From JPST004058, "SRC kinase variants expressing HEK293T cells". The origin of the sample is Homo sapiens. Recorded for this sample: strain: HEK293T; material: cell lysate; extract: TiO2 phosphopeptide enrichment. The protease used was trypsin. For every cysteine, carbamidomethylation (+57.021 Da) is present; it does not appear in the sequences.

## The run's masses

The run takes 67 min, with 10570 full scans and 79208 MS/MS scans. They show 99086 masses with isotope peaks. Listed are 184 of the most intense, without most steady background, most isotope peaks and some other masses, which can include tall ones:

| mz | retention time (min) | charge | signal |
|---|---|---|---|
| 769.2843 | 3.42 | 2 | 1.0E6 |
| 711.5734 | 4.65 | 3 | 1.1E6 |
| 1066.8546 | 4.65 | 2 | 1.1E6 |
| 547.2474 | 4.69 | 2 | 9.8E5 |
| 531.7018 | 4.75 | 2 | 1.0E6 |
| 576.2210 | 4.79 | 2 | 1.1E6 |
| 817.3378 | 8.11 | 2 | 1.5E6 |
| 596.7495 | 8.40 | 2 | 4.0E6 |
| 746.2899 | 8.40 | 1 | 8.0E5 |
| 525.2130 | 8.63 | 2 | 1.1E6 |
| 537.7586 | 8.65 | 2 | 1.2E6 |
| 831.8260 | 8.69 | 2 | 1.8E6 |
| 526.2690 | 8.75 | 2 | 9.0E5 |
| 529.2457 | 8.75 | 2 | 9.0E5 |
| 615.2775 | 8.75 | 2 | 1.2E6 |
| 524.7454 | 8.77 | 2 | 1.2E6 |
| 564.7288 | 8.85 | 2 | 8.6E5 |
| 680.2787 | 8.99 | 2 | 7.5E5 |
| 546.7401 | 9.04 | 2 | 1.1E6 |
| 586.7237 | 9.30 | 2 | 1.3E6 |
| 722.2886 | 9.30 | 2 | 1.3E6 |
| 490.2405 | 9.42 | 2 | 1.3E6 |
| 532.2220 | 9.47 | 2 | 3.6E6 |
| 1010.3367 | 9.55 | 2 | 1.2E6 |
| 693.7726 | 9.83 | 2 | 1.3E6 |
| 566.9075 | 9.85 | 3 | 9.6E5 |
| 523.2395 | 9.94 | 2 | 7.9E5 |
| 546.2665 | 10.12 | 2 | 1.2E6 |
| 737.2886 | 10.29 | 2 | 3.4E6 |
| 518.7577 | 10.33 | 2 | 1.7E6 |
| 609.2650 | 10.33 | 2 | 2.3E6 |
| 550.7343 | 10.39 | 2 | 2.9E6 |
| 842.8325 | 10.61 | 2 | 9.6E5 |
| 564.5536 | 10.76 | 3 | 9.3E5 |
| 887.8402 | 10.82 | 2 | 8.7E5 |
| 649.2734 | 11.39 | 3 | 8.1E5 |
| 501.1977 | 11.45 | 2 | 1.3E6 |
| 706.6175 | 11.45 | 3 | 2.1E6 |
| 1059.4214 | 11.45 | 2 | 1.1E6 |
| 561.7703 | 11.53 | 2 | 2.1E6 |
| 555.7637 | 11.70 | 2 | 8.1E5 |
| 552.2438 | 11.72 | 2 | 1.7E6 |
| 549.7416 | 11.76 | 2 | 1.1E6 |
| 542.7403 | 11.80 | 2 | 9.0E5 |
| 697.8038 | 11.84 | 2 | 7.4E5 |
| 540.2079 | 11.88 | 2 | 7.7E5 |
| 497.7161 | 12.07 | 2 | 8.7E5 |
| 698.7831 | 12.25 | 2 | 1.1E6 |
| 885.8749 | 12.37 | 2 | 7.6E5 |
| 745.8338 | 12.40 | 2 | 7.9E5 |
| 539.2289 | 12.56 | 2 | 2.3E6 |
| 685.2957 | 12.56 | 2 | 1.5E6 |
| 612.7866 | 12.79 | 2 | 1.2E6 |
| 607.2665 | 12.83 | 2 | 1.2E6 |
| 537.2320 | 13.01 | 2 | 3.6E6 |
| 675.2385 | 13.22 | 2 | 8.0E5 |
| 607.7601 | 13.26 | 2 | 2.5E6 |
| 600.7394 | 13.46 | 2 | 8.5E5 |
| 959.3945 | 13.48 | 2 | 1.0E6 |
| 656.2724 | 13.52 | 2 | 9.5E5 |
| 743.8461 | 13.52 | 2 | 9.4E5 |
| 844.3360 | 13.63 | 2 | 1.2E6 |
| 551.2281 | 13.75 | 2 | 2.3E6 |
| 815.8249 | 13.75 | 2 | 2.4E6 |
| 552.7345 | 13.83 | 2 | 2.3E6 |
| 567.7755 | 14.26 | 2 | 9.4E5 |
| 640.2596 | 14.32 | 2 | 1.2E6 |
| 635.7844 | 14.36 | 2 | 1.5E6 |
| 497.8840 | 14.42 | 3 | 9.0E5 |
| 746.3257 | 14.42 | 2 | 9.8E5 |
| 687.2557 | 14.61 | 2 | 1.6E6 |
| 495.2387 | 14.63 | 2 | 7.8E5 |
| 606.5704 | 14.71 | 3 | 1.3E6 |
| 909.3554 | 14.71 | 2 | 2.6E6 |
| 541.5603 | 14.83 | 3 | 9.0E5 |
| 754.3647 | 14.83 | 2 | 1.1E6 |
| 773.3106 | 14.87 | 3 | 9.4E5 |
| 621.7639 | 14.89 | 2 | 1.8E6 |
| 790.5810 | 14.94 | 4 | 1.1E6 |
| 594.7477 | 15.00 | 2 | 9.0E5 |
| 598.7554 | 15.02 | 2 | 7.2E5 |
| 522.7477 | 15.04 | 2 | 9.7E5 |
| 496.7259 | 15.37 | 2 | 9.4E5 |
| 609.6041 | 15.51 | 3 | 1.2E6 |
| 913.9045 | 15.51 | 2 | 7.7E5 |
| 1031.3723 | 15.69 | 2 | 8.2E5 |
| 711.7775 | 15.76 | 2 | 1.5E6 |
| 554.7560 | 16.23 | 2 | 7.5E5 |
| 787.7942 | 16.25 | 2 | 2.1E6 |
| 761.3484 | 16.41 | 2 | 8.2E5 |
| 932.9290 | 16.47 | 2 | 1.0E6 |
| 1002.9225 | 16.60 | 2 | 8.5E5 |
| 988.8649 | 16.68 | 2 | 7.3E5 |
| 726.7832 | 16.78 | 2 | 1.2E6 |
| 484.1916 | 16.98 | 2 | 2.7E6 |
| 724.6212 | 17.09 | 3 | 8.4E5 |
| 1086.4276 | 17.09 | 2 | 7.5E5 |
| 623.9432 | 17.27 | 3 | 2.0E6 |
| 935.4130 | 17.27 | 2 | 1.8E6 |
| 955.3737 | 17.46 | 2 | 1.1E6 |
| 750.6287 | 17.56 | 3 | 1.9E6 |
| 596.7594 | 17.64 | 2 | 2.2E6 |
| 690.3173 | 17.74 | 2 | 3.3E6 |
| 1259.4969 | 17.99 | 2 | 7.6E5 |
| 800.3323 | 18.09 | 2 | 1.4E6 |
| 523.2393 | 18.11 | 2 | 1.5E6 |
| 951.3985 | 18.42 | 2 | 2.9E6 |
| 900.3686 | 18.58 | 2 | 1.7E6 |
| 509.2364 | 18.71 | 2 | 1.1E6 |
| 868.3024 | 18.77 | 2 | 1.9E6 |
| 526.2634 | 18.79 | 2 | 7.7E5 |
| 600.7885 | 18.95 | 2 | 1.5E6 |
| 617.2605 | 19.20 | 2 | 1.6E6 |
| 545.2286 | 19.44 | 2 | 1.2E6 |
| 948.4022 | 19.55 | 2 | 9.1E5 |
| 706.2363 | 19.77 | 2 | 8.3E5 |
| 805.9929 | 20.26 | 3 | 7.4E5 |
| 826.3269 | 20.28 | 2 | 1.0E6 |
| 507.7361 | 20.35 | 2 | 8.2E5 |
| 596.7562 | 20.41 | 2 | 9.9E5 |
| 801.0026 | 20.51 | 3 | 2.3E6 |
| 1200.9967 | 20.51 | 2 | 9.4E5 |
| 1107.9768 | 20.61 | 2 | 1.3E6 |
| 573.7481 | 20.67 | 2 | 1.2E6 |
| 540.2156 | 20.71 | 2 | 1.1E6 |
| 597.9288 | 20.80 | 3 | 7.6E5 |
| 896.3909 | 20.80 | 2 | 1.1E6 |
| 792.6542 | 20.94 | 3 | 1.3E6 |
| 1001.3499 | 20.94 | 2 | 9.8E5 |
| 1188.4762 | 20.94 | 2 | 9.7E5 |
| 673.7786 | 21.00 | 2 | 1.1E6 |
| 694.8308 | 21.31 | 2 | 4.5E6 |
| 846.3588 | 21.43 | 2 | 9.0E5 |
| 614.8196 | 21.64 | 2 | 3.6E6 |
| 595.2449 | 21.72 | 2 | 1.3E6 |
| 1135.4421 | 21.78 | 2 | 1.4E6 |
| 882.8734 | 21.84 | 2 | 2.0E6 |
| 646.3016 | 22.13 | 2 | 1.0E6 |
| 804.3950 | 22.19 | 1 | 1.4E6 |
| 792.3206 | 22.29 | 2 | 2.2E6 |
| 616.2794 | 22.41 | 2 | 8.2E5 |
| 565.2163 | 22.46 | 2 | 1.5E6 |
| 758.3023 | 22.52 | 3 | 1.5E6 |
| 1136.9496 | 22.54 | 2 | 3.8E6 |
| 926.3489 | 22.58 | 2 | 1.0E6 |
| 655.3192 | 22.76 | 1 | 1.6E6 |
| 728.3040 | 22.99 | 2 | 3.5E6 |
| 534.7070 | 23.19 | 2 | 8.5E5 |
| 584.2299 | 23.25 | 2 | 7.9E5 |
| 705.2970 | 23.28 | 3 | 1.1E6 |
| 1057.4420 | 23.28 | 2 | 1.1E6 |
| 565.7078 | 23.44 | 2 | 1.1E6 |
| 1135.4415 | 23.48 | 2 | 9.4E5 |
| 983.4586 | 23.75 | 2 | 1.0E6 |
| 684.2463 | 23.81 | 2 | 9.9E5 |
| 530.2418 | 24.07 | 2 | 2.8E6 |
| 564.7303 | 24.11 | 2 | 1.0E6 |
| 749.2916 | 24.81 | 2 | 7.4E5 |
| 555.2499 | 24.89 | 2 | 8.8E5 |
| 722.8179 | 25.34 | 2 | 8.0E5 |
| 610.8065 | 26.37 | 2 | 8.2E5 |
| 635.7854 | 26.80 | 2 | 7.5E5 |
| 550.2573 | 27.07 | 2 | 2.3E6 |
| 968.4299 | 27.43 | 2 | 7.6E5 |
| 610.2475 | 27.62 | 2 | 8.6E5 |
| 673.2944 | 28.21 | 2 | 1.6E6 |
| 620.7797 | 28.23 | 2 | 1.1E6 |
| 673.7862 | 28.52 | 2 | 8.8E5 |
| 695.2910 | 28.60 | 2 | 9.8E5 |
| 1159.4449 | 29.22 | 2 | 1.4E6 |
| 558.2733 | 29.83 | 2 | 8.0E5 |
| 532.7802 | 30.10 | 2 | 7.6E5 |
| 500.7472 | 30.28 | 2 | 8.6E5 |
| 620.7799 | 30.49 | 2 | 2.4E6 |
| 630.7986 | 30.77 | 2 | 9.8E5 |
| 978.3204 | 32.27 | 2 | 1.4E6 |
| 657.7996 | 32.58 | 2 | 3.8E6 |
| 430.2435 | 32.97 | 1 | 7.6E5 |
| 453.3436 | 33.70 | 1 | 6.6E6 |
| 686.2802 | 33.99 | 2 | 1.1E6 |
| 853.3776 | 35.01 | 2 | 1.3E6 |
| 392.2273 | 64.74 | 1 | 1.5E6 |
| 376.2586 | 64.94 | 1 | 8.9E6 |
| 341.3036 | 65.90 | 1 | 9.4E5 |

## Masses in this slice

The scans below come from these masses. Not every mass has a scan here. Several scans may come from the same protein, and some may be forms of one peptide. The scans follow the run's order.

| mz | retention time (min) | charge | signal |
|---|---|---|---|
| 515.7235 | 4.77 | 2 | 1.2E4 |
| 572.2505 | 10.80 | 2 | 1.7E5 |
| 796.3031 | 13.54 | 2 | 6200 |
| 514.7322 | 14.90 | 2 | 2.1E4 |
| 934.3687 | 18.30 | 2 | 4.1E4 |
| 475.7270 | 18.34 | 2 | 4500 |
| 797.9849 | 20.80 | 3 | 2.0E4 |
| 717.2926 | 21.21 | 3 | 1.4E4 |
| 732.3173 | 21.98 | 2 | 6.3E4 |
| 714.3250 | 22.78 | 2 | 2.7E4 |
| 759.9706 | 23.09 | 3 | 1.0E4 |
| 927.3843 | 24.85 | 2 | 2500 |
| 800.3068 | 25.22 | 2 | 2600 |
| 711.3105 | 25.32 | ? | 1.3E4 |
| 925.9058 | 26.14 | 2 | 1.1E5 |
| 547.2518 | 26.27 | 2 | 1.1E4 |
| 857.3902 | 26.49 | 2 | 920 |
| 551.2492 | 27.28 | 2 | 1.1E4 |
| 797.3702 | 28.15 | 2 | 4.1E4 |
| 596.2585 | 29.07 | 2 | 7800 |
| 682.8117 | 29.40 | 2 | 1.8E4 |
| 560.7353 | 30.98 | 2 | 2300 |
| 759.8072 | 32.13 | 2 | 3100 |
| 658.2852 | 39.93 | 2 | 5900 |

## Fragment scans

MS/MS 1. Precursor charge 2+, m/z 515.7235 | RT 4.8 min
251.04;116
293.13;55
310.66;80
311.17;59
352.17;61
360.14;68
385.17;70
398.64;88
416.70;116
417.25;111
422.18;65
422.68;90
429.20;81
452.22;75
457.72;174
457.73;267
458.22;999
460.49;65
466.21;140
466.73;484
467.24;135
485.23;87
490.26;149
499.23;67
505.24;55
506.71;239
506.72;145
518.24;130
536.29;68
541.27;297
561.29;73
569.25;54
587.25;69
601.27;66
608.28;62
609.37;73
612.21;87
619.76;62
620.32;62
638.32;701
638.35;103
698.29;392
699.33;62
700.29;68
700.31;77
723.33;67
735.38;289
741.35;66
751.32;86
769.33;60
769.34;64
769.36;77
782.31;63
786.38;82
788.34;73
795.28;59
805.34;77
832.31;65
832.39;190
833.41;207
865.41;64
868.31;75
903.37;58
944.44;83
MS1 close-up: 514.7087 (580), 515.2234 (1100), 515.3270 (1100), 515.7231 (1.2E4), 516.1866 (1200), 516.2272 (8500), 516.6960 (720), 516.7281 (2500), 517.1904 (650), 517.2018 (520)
Best candidate: QS[Phospho]PPHGEAK
Est. probability: 90%
Assigned peaks:
mz,ion
638.32,y6
466.73,precursor-H3PO4++
541.27,y5
735.38,y7
506.72,precursor-H2O++
518.24,int. PPHGE
398.64,b7-NH3++
310.66,y6-H2O++
620.32,y6-H2O
795.28,b7-H2O

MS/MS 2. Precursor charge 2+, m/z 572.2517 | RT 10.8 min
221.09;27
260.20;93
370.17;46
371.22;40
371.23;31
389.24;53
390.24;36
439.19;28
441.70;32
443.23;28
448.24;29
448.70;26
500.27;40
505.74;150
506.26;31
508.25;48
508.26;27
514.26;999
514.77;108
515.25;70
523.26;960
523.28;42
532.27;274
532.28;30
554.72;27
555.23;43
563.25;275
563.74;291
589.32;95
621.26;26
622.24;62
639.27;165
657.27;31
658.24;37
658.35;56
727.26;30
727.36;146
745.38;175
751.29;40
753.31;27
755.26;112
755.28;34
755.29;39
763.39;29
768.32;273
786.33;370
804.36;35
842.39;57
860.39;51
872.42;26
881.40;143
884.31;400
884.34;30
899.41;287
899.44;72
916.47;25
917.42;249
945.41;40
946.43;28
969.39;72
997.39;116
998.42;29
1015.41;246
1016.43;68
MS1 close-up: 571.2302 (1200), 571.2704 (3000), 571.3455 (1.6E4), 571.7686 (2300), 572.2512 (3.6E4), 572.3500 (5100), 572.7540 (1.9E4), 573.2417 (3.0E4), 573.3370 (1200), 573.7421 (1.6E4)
Best candidate: KGDSS[Phospho]AEELK
Est. probability: 60%
Other contenders: KGDS[Phospho]SAEELK 40%
Same sequence; the site is what is uncertain.
Assigned peaks for the first candidate:
mz,ion
523.26,precursor-H3PO4++
884.31,b8
786.33,b8-H3PO4
563.74,precursor-NH3++
899.41,b9-H3PO4
563.25,precursor-H2O++
917.42,y9-H3PO4
1015.41,y9
745.38,y7-H3PO4
997.39,b9
755.26,b7
589.32,y5
260.20,y2
658.35,y6-H3PO4
389.24,y3
370.17,b4-H2O
500.27,y4-H2O
371.23,y3-H2O

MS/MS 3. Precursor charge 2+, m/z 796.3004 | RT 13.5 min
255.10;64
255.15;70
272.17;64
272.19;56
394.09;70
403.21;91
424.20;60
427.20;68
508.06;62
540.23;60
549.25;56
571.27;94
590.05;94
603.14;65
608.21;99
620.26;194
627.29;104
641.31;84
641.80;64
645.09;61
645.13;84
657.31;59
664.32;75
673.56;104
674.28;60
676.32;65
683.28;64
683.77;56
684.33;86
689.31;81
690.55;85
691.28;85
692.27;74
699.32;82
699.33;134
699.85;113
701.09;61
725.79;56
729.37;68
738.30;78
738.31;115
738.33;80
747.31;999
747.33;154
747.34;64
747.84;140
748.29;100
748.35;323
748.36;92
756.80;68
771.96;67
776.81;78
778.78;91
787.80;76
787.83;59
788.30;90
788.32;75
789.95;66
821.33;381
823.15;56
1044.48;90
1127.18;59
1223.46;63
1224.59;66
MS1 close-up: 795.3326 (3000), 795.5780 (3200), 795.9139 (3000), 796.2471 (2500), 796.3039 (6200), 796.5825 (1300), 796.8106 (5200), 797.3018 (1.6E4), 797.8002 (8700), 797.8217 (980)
Best candidate: AGGS[Phospho]PASYHGSTS[Phospho]PR
Est. probability: 55%
Other contenders: AGGS[Phospho]PASYHGS[Phospho]TSPR 25%; other 20%
Same sequence; the site is what is uncertain.
Assigned peaks for the first candidate:
mz,ion
747.31,precursor-H3PO4++
821.33,y7
620.26,y11++
608.21,b7
571.27,y11-H3PO4++
1044.48,y10-H3PO4
255.15,y2-NH3
683.28,y13-H3PO4++
272.17,y2

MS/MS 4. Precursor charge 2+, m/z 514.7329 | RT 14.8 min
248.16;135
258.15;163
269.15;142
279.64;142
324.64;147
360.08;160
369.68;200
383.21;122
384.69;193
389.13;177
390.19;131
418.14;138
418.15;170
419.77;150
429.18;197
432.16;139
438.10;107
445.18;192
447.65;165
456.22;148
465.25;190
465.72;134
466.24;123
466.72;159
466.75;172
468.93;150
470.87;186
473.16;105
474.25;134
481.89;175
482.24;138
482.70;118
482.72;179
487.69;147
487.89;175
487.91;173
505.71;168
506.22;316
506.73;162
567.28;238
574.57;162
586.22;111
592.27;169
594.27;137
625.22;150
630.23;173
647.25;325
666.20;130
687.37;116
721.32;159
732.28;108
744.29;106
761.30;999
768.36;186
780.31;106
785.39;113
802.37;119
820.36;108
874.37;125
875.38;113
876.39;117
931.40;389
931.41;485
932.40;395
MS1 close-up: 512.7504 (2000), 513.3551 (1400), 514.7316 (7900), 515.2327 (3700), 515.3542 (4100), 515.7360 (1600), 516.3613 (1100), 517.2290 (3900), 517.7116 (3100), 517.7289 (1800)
Best candidate: PGINQTY[Phospho]R
Est. probability: 99%
Assigned peaks:
mz,ion
761.30,y5
932.40,y7 isotope
931.40,y7
647.25,y4
506.22,precursor-NH3++
429.18,y6-NH3++
630.23,y4-NH3
418.15,y2
505.71,precursor-H2O++
874.37,y6

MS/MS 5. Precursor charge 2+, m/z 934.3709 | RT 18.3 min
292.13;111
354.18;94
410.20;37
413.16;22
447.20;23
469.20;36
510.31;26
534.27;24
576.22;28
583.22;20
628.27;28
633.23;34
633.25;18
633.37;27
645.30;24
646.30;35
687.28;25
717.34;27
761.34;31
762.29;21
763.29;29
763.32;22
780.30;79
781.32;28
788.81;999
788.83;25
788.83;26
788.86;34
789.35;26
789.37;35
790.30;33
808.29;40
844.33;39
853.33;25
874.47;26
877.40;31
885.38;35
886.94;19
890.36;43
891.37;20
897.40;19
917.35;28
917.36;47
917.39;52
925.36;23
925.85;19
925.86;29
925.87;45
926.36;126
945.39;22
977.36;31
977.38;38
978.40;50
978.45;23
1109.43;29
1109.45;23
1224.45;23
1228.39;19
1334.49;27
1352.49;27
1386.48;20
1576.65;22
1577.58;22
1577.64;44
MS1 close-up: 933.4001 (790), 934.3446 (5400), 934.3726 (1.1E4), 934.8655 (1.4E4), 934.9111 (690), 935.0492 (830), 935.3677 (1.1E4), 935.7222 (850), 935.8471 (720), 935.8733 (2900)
Best candidate: YQPQQDMSQEGY[Phospho]GTR
Est. probability: 70%
Other contenders: YQPQQDMSQEGYGT[Phospho]R 25%
Same sequence; the site is what is uncertain.
Assigned peaks for the first candidate:
mz,ion
788.81,y13++
292.13,b2
354.18,int. QPQ
780.30,y13-NH3++
978.40,b8
844.33,y14-NH3++
977.38,y8
885.38,precursor-H3PO4++
633.23,y5
925.86,precursor-NH3++
576.22,y4
628.27,b5-NH3
1334.49,y11-NH3
687.28,int. PQQDMS
645.30,b5
925.36,precursor-H2O++
762.29,y6
891.37,b7

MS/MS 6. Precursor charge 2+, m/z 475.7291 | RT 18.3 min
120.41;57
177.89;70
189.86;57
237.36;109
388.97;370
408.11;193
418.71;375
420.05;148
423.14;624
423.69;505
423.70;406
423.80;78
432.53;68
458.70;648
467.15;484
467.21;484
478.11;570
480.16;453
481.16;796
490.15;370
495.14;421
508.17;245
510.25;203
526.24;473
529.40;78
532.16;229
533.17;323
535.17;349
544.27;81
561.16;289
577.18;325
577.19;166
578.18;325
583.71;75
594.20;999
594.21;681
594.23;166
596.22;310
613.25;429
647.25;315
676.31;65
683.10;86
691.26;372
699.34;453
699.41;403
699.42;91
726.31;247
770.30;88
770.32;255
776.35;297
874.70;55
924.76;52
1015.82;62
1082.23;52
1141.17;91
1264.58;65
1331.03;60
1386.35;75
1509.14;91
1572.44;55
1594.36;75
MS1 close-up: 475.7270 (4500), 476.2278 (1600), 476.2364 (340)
Best candidate: NHY[Phospho]VPLK
Est. probability: 95%
Assigned peaks:
mz,ion
594.21,b4
478.11,b3-NH3
467.15,a3
467.21,precursor-NH3++
480.16,int. HY[Phospho]V
699.34,y5
495.14,b3
418.71,y6++
691.26,b5
577.18,b4-NH3

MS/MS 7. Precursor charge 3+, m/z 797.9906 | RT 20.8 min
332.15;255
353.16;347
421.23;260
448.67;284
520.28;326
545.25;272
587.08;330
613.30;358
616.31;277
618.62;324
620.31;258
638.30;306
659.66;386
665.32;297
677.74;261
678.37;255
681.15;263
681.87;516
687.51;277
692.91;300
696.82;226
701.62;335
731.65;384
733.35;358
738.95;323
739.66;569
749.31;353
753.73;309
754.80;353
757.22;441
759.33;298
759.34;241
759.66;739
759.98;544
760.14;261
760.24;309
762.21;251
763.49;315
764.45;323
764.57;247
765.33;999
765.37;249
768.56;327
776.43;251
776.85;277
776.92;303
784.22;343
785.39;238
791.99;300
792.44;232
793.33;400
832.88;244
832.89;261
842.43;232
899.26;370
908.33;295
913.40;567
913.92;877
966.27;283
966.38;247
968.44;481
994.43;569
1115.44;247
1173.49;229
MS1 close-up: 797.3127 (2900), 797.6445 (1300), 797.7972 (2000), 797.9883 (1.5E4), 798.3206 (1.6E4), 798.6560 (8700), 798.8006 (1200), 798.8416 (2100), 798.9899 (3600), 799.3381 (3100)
Best candidate: DSSS[Phospho]PGHDS[Phospho]PLDSKIT[Phospho]PQKR
Est. probability: 30%
Other contenders: DSSS[Phospho]PGHDS[Phospho]PLDS[Phospho]KITPQKR 15%; DS[Phospho]SSPGHDS[Phospho]PLDSKIT[Phospho]PQKR 10%; DSS[Phospho]SPGHDS[Phospho]PLDSKIT[Phospho]PQKR 5%; other 40%
Same sequence; the site is what is uncertain.
Assigned peaks for the first candidate:
mz,ion
765.33,precursor-H3PO4+++
681.87,y11++
968.44,y16++
793.33,b15-H3PO4++
791.99,precursor-H2O+++
765.37,y12++
842.43,y14-H3PO4++

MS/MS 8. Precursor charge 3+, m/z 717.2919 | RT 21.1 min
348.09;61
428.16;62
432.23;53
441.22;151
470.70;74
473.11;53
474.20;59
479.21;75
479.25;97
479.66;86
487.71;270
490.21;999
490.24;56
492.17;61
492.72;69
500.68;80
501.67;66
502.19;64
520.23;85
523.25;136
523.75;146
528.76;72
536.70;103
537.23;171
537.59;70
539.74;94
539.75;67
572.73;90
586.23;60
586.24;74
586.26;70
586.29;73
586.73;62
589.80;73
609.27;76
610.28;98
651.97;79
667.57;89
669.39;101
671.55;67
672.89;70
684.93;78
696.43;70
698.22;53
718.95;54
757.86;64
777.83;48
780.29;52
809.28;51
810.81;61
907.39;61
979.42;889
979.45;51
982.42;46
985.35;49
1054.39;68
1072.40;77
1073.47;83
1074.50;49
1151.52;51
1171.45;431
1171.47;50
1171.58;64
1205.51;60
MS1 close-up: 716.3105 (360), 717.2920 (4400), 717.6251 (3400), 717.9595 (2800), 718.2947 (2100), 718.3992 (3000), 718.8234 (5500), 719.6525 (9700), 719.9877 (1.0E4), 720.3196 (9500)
Best candidate: RSS[Phospho]QPS[Phospho]PTAVPASDS[Phospho]PPTK
Est. probability: 20%
Other contenders: RS[Phospho]SQPS[Phospho]PTAVPASDS[Phospho]PPTK 15%; RSSQPS[Phospho]PT[Phospho]AVPASDS[Phospho]PPTK 5%; other 60%
Same sequence; the site is what is uncertain.
Assigned peaks for the first candidate:
mz,ion
490.21,y9++
979.42,y9
1171.45,b10
487.71,b9-H3PO4++
537.23,b10-H3PO4++
441.22,b4-H3PO4
536.70,b9++
539.74,y10++
1073.47,b10-H3PO4
1072.40,b9
609.27,y5
1054.39,b9-H2O
492.17,b8-H2O++
586.23,b10++

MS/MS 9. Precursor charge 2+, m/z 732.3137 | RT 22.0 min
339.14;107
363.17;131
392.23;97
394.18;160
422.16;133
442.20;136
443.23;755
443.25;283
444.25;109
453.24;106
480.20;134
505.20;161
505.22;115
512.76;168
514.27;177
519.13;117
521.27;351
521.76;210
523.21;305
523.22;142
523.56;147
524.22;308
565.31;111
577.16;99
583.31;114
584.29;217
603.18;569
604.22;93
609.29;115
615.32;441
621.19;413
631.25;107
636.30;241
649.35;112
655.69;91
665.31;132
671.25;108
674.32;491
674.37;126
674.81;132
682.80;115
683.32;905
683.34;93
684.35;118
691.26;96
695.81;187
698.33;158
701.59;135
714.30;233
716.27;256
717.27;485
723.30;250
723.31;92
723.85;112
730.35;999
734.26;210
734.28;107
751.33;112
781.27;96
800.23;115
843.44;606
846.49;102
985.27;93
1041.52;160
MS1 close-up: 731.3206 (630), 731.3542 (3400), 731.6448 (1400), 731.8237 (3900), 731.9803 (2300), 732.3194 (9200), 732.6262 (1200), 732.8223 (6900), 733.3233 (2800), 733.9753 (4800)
Best candidate: [Gln->pyro-Glu]-QSGS[Phospho]PTLDTAPNGR
Est. probability: 85%
Other contenders: [Gln->pyro-Glu]-QS[Phospho]GSPTLDTAPNGR 10%
Same sequence; the site is what is uncertain.
Assigned peaks for the first candidate:
mz,ion
730.35,y7
683.32,precursor-H3PO4++
443.23,y4
843.44,y8
603.18,b6-H2O
615.32,y6
621.19,b6
521.27,y10++
523.21,b6-H3PO4
716.27,b7-H2O
723.30,precursor-H2O++
636.30,b7-H3PO4
584.29,y12-H3PO4++
514.27,y5
512.76,y10-NH3++
1041.52,y10
422.16,b5-H3PO4
751.33,b8-H3PO4
734.28,b7

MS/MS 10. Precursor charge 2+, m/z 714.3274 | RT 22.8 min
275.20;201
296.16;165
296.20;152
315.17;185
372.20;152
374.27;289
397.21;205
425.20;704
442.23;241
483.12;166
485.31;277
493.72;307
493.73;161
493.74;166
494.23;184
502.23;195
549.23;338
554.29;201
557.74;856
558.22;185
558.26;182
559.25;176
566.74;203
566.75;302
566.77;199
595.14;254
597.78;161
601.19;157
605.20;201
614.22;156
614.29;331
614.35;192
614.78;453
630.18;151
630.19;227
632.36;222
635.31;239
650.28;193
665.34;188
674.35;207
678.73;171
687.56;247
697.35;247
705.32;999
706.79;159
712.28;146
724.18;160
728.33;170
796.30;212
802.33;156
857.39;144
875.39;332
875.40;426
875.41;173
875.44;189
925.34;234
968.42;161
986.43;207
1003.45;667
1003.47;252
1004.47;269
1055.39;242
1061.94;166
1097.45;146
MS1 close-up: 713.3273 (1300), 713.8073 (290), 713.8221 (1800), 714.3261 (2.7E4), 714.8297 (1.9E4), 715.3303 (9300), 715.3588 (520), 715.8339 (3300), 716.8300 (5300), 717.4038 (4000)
Best candidate: [Gln->pyro-Glu]-QALEQY[Phospho]EEVKK
Est. probability: 99%
Assigned peaks:
mz,ion
705.32,precursor-H2O++
557.74,y8-H2O++
425.20,b4
1003.45,y7
614.78,y9-NH3++
875.39,y6
614.29,y9-H2O++
493.72,y7-NH3++
566.75,y8++
374.27,y3
485.31,y4-H2O
442.23,int. ALEQ
925.34,b7
632.36,y5
796.30,b6
986.43,y7-NH3
397.21,a4
275.20,y2
502.23,y7++
614.35,y5-H2O
665.34,precursor-H3PO4++
296.16,b3
601.19,int. Y[Phospho]EEV
614.22,int. LEQY[Phospho]
630.18,int. EQY[Phospho]E
857.39,y6-H2O

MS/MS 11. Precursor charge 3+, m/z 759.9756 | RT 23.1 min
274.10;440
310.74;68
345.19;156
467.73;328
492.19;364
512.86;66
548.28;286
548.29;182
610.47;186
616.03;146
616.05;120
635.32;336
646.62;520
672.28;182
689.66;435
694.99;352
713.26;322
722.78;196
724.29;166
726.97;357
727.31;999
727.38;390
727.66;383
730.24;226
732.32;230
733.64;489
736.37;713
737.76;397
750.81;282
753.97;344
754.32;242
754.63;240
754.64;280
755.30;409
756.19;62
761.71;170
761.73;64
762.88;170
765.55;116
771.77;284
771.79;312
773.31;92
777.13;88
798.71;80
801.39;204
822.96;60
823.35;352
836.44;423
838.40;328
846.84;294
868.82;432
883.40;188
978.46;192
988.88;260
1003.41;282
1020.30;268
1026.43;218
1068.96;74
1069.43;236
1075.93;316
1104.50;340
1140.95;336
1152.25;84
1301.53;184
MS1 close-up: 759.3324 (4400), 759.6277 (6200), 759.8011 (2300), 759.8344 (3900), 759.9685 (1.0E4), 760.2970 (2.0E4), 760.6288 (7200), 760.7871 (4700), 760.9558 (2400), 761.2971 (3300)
Best candidate: KSEAGHASS[Phospho]PDS[Phospho]EVTSLCQK
Est. probability: 50%
Other contenders: KSEAGHAS[Phospho]SPDS[Phospho]EVTSLCQK 15%; KS[Phospho]EAGHASSPDS[Phospho]EVTSLCQK 10%; KSEAGHAS[Phospho]S[Phospho]PDSEVTSLCQK 5%; other 20%
Same sequence; the site is what is uncertain.
Assigned peaks for the first candidate:
mz,ion
727.31,precursor-H3PO4+++
736.37,y6
753.97,precursor-H2O+++
635.32,y5
548.28,y4
771.77,b14++
1026.43,y19-H3PO4++
722.78,b14-H3PO4++
672.28,y11++
773.31,b15-H3PO4++

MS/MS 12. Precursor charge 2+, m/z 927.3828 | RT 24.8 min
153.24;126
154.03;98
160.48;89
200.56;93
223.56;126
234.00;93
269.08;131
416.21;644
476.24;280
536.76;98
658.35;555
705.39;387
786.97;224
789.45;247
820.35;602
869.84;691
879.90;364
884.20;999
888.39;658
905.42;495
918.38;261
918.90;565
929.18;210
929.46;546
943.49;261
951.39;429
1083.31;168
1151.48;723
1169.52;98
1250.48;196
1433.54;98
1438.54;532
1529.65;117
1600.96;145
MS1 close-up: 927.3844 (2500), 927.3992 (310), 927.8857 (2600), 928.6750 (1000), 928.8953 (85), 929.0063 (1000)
Best candidate: SQTVECTVTY[Phospho]ESDVR
Est. probability: 55%
Other contenders: other 45%
Assigned peaks:
mz,ion
888.39,b8-NH3
416.21,b4
1438.54,y11
905.42,b8
476.24,y4
918.38,precursor-H2O++

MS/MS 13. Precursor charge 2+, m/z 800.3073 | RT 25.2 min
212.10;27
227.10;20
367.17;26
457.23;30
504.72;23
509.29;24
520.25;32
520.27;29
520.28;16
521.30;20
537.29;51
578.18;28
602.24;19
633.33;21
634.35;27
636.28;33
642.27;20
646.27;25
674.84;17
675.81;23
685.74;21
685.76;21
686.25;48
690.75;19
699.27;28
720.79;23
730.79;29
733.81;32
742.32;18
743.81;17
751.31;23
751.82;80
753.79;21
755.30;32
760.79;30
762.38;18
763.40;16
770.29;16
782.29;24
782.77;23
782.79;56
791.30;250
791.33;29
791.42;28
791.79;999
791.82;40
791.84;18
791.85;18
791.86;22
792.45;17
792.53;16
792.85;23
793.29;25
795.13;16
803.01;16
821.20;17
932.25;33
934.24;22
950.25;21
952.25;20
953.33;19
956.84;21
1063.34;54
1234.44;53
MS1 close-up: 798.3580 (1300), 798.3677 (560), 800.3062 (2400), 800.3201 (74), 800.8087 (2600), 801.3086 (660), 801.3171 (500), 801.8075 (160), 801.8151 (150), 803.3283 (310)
Best candidate: QTHGILEY[Phospho]Y[Phospho]CR
Est. probability: 99%
Assigned peaks:
mz,ion
791.79,precursor-NH3++
791.30,precursor-H2O++
1063.34,y6
537.29,b5
932.25,y5-H2O
520.25,b5-NH3
578.18,y3
367.17,b3
751.31,precursor-H3PO4++
950.25,y5
685.76,y9++
633.33,b6-NH3
762.38,b7-NH3
821.20,y4

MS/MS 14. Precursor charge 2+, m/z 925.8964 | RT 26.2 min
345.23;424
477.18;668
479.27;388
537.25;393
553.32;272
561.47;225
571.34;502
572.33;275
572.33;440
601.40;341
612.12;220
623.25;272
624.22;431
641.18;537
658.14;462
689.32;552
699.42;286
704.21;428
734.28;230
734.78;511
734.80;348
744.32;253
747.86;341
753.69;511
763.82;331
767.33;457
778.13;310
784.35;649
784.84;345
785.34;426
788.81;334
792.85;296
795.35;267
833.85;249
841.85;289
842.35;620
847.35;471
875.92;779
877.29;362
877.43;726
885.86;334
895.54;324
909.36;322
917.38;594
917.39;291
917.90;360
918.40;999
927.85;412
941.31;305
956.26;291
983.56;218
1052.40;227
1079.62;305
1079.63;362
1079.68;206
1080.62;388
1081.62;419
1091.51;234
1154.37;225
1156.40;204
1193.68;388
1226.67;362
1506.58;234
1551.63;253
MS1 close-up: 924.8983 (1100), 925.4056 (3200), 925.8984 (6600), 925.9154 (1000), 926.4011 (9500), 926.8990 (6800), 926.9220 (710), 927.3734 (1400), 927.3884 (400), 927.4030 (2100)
Best candidate: NY[Phospho]GY[Phospho]NPSPVKPEGLR
Est. probability: 90%
Assigned peaks:
mz,ion
917.38,precursor-NH3++
658.14,b4
345.23,y3
1081.62,y10 2nd isotope
1080.62,y10 isotope
1193.68,y11
895.54,y8
1079.62,y10
956.26,b7
699.42,y6
553.32,y5-H2O
1506.58,b12

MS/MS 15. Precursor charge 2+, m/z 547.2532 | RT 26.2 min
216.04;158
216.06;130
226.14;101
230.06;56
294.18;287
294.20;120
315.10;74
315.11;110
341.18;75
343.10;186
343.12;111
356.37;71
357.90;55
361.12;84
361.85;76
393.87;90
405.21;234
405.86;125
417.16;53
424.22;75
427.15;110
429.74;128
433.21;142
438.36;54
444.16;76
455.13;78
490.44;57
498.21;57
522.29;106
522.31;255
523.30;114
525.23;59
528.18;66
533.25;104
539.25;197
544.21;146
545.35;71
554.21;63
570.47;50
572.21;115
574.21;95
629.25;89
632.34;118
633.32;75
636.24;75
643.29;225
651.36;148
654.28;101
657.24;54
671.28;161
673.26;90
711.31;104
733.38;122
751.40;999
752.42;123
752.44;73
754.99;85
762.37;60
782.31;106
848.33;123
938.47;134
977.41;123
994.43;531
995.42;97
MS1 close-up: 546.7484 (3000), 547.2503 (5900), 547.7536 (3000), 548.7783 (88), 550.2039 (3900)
Best candidate: VY[Phospho]TQVEFK
Est. probability: 99%
Assigned peaks:
mz,ion
751.40,y6
994.43,y7
294.18,y2
405.21,y3-H2O
343.10,b2
671.28,b5
977.41,y7-NH3
733.38,y6-H2O
632.34,y5-H2O
572.21,b4
315.11,a2
522.29,y4
782.31,b6-H2O
444.16,b3
633.32,y5-NH3
554.21,b4-H2O

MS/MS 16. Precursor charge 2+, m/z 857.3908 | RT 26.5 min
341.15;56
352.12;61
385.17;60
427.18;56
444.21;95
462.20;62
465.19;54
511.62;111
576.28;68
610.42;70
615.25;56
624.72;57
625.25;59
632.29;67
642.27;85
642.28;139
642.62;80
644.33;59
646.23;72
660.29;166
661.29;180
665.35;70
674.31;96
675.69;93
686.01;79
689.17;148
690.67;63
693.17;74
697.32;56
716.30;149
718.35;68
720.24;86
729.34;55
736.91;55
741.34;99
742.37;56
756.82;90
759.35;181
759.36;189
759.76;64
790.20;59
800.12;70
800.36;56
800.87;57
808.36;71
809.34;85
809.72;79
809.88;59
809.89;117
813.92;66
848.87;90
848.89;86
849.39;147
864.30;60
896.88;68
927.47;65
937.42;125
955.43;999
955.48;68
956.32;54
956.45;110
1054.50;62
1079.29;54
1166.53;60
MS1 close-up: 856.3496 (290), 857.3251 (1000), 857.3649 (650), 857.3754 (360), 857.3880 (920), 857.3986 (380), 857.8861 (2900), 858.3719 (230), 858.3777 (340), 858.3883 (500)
Best candidate: NTLDSEVPAAY[Phospho]QTPK
Est. probability: 80%
Other contenders: NTLDSEVPAAYQT[Phospho]PK 10%
Same sequence; the site is what is uncertain.
Assigned peaks for the first candidate:
mz,ion
955.43,y8
759.35,b7
660.29,b6
716.30,y5
937.42,y8-H2O
741.34,b7-H2O
444.21,b4
848.87,precursor-NH3++
642.27,b6-H2O
632.29,a6
1054.50,y9
1166.53,y10-NH3
427.18,b4-NH3
800.36,y14++

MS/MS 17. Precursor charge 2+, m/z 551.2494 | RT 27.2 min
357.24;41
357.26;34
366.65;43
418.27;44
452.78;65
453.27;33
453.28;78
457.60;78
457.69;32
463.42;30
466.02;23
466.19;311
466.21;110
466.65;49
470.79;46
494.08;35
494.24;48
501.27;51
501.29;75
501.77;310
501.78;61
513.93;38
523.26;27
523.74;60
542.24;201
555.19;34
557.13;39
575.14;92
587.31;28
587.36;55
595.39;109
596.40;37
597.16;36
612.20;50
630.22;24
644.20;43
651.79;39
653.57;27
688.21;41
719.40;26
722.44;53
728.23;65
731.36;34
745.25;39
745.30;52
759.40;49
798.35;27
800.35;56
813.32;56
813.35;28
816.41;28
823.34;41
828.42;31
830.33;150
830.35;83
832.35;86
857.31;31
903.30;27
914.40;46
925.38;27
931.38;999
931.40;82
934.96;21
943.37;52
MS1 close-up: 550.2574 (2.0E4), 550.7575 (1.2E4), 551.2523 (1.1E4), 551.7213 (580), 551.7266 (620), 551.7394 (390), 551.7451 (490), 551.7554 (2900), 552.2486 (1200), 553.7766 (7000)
Best candidate: GITY[Phospho]DDPIK
Est. probability: 99%
Assigned peaks:
mz,ion
931.38,y7
466.19,y7++
542.24,precursor-H2O++
830.33,y6
575.14,int. TY[Phospho]DD
813.32,y6-NH3
612.20,b5-H2O
357.24,y3
745.25,b6
457.69,y7-NH3++
587.31,y5
630.22,b5

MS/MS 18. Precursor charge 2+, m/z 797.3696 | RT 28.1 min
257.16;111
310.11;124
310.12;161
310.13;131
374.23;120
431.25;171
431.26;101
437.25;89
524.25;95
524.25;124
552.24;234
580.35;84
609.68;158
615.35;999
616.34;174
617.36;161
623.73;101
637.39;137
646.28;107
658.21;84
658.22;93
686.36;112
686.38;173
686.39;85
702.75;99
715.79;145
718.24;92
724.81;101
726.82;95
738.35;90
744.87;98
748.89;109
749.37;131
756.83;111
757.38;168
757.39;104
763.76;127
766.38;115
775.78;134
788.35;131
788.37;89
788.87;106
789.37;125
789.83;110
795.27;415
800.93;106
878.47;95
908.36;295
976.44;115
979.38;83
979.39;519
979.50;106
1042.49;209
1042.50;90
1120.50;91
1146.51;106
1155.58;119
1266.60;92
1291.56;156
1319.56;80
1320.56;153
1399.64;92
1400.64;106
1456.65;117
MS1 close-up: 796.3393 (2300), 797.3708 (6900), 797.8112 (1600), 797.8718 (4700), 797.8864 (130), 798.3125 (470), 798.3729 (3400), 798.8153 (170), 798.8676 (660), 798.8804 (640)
Best candidate: HGDEIY[Phospho]IAPSGVQK
Est. probability: 99%
Assigned peaks:
mz,ion
615.35,y6
979.39,b8
795.27,b6
908.36,b7
552.24,b5
310.12,b3
1291.56,a12
715.79,b13-NH3++
789.37,precursor-NH3++ isotope
1155.58,y10
1456.65,y13
257.16,y2-H2O
1400.64,y12 isotope
788.87,precursor-NH3++
431.26,y4
524.25,a5
1399.64,y12
1266.60,y11-H2O
1042.50,y9
788.37,precursor-H2O++
686.39,y7
1319.56,b12

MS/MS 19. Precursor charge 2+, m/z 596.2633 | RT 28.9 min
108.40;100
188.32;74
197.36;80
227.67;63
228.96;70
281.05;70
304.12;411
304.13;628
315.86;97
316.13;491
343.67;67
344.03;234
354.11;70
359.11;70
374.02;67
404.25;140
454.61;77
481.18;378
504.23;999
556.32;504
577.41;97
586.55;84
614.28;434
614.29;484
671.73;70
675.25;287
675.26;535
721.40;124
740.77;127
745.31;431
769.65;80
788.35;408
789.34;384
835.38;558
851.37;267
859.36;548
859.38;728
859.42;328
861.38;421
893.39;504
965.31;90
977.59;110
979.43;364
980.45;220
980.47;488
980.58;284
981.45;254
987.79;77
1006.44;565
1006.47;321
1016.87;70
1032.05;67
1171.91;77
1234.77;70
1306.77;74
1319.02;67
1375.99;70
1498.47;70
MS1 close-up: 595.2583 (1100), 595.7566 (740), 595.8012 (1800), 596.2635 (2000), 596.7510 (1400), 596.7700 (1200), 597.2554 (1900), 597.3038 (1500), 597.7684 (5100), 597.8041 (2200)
Best candidate: NAFALY[Phospho]EQR
Est. probability: 99%
Assigned peaks:
mz,ion
859.38,y6
1006.44,y7
316.13,b3-NH3
788.35,y5
675.25,y4

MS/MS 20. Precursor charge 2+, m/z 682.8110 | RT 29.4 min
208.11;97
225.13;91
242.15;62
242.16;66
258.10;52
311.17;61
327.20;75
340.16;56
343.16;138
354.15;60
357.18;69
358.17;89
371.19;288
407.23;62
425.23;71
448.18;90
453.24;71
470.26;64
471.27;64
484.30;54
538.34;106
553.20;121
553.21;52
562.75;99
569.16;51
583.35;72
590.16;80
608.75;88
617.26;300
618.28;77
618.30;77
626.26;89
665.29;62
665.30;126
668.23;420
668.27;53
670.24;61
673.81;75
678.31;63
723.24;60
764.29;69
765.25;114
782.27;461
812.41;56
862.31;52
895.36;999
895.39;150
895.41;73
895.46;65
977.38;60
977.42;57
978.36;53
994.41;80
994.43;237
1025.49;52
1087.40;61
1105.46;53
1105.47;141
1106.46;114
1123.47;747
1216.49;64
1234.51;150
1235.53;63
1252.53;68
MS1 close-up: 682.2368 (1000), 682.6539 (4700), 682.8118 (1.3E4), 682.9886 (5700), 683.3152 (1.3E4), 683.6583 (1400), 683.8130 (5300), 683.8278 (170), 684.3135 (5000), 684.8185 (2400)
Best candidate: LQEVLNDYY[Phospho]K
Est. probability: 50%
Other contenders: LQEVLNDY[Phospho]YK 45%
Same sequence; the site is what is uncertain.
Assigned peaks for the first candidate:
mz,ion
895.36,y6
1123.47,y8
782.27,y5
668.23,y4
617.26,y9-H2O++
371.19,b3
994.43,y7
1234.51,y9-NH3
343.16,int. LND
553.20,y3
765.25,y5-NH3
1106.46,y8-NH3
225.13,b2-NH3
448.18,y6++
626.26,y9++
673.81,precursor-H2O++
583.35,b5
453.24,b4-NH3
357.18,int. QEV
470.26,b4
242.15,b2
977.42,y7-NH3
812.41,b7
1105.46,y8-H2O

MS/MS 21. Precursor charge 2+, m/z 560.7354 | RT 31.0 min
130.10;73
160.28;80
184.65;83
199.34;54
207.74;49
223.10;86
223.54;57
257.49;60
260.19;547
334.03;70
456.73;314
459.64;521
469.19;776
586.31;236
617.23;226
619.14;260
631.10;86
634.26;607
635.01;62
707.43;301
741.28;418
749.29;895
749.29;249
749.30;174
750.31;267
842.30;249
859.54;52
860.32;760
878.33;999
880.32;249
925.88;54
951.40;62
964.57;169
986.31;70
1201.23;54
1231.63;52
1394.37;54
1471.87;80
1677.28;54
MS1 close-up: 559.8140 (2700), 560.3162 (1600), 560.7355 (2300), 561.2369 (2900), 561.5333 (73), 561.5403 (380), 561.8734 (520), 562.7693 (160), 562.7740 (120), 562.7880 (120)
Best candidate: ELEDMY[Phospho]LK
Est. probability: 90%
Assigned peaks:
mz,ion
878.33,y6
469.19,b4-H2O
860.32,y6-H2O
634.26,y4
619.14,int. EDMY[Phospho]
749.29,y5

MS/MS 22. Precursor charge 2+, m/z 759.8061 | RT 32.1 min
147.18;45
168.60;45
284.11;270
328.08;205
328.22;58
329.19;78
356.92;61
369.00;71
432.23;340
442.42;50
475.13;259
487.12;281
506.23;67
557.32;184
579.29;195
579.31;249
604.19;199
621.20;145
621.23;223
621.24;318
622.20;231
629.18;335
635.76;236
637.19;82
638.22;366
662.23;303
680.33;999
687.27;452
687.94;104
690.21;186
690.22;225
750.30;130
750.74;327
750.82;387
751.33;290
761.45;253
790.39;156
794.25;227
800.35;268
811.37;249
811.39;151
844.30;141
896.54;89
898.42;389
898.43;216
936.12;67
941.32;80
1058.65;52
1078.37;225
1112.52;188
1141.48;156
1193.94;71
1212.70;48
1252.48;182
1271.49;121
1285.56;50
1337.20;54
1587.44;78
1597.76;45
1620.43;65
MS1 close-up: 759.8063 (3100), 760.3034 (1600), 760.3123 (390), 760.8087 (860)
Best candidate: FTEY[Phospho]SMTSSVMR
Est. probability: 85%
Other contenders: other 15%
Assigned peaks:
mz,ion
680.33,y6
898.42,y8
635.76,y10++
690.22,b5-H2O
579.29,y5
1252.48,y10-H2O
811.39,y7
621.20,b4

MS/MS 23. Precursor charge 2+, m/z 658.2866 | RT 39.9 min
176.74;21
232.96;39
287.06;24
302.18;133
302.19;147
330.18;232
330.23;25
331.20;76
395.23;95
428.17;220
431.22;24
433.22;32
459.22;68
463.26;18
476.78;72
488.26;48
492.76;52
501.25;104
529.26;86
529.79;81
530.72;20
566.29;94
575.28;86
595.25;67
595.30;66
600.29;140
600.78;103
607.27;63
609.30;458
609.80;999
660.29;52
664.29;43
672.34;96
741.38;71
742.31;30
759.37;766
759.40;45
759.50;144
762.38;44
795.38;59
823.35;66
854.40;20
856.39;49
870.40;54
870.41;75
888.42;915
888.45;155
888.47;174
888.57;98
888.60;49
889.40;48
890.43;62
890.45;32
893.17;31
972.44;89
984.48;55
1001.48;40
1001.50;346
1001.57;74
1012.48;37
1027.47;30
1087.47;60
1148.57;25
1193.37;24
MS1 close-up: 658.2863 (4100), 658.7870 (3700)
Best candidate: S[Phospho]FLESNYFTK
Est. probability: 99%
Assigned peaks:
mz,ion
888.42,y7
759.37,y6
609.30,precursor-H3PO4++
1001.50,y8
330.18,b3-H3PO4
428.17,b3
501.25,y8++
672.34,y5
395.23,y3
459.22,b4-H3PO4
823.35,b7-H3PO4
984.48,y8-NH3
870.40,y7-H2O
660.29,b6-H3PO4
1148.57,y9

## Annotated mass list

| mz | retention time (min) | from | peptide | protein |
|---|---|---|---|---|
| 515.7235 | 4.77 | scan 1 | QS[Phospho]PPHGEAK | ARFGEF1 |
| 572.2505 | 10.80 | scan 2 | KGDSS[Phospho]AEELK (site uncertain) | RPL13 |
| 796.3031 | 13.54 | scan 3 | AGGS[Phospho]PASYHGSTS[Phospho]PR (site uncertain) | EPN2 (or a close relative) |
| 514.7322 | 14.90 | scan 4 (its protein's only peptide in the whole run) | PGINQTY[Phospho]R | SETDB1 (rests on one peptide) |
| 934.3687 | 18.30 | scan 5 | YQPQQDMSQEGY[Phospho]GTR (site uncertain) | ARID1B |
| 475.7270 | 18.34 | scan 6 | NHY[Phospho]VPLK | UACA |
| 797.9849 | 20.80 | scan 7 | DSSS[Phospho]PGHDS[Phospho]PLDSKIT[Phospho]PQKR (only a guess) | TICRR, if the peptide is right |
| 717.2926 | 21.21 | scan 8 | RSS[Phospho]QPS[Phospho]PTAVPASDS[Phospho]PPTK (only a guess) | MAP7D1, if the peptide is right |
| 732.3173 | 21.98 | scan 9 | [Gln->pyro-Glu]-QSGS[Phospho]PTLDTAPNGR (site uncertain) | SLC6A15 |
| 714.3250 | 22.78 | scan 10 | [Gln->pyro-Glu]-QALEQY[Phospho]EEVKK | SWAP70 |
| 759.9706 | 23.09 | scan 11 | KSEAGHASS[Phospho]PDS[Phospho]EVTSLCQK (site uncertain) | ZCCHC8 |
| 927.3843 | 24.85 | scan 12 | SQTVECTVTY[Phospho]ESDVR (uncertain) | MAP3K20, if the peptide is right |
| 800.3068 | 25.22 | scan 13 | QTHGILEY[Phospho]Y[Phospho]CR | DDX41 |
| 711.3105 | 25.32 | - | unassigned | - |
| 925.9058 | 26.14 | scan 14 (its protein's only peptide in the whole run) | NY[Phospho]GY[Phospho]NPSPVKPEGLR | SETDB1 (rests on one peptide) |
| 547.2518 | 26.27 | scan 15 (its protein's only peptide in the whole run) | VY[Phospho]TQVEFK | MRPL40 (rests on one peptide) |
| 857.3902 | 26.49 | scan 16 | NTLDSEVPAAY[Phospho]QTPK (site uncertain) | TICRR |
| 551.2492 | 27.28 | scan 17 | GITY[Phospho]DDPIK | DDX41 |
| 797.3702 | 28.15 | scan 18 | HGDEIY[Phospho]IAPSGVQK | APIP |
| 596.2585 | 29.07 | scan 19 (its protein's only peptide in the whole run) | NAFALY[Phospho]EQR | PLEKHH3 (rests on one peptide) |
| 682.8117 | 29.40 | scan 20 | LQEVLNDYY[Phospho]K (site uncertain) | LTV1 |
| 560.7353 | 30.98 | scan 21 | ELEDMY[Phospho]LK | SWAP70 |
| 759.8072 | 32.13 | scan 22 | FTEY[Phospho]SMTSSVMR | LTV1 |
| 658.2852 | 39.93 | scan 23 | S[Phospho]FLESNYFTK | ZFC3H1 |

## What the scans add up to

- Scans 4 and 14: 2 peptides of Histone-lysine N-methyltransferase SETDB1 (SETDB1, Q15047). These scans cover residues 520-527 and 1060-1074 of its 1291 residues.
- Scans 10 and 21: 2 peptides of Switch-associated protein 70 (SWAP70, Q9UH65). These scans cover residues 421-428 and 512-522 of its 585 residues.
- Scans 13 and 17: 2 peptides of Probable ATP-dependent RNA helicase DDX41 (DDX41, Q9UJV9). These scans cover residues 135-143 and 272-282 of its 622 residues.
- Scans 20 and 22: 2 peptides of Protein LTV1 homolog (LTV1, Q96GA3). These scans cover residues 240-251 and 294-303 of its 475 residues.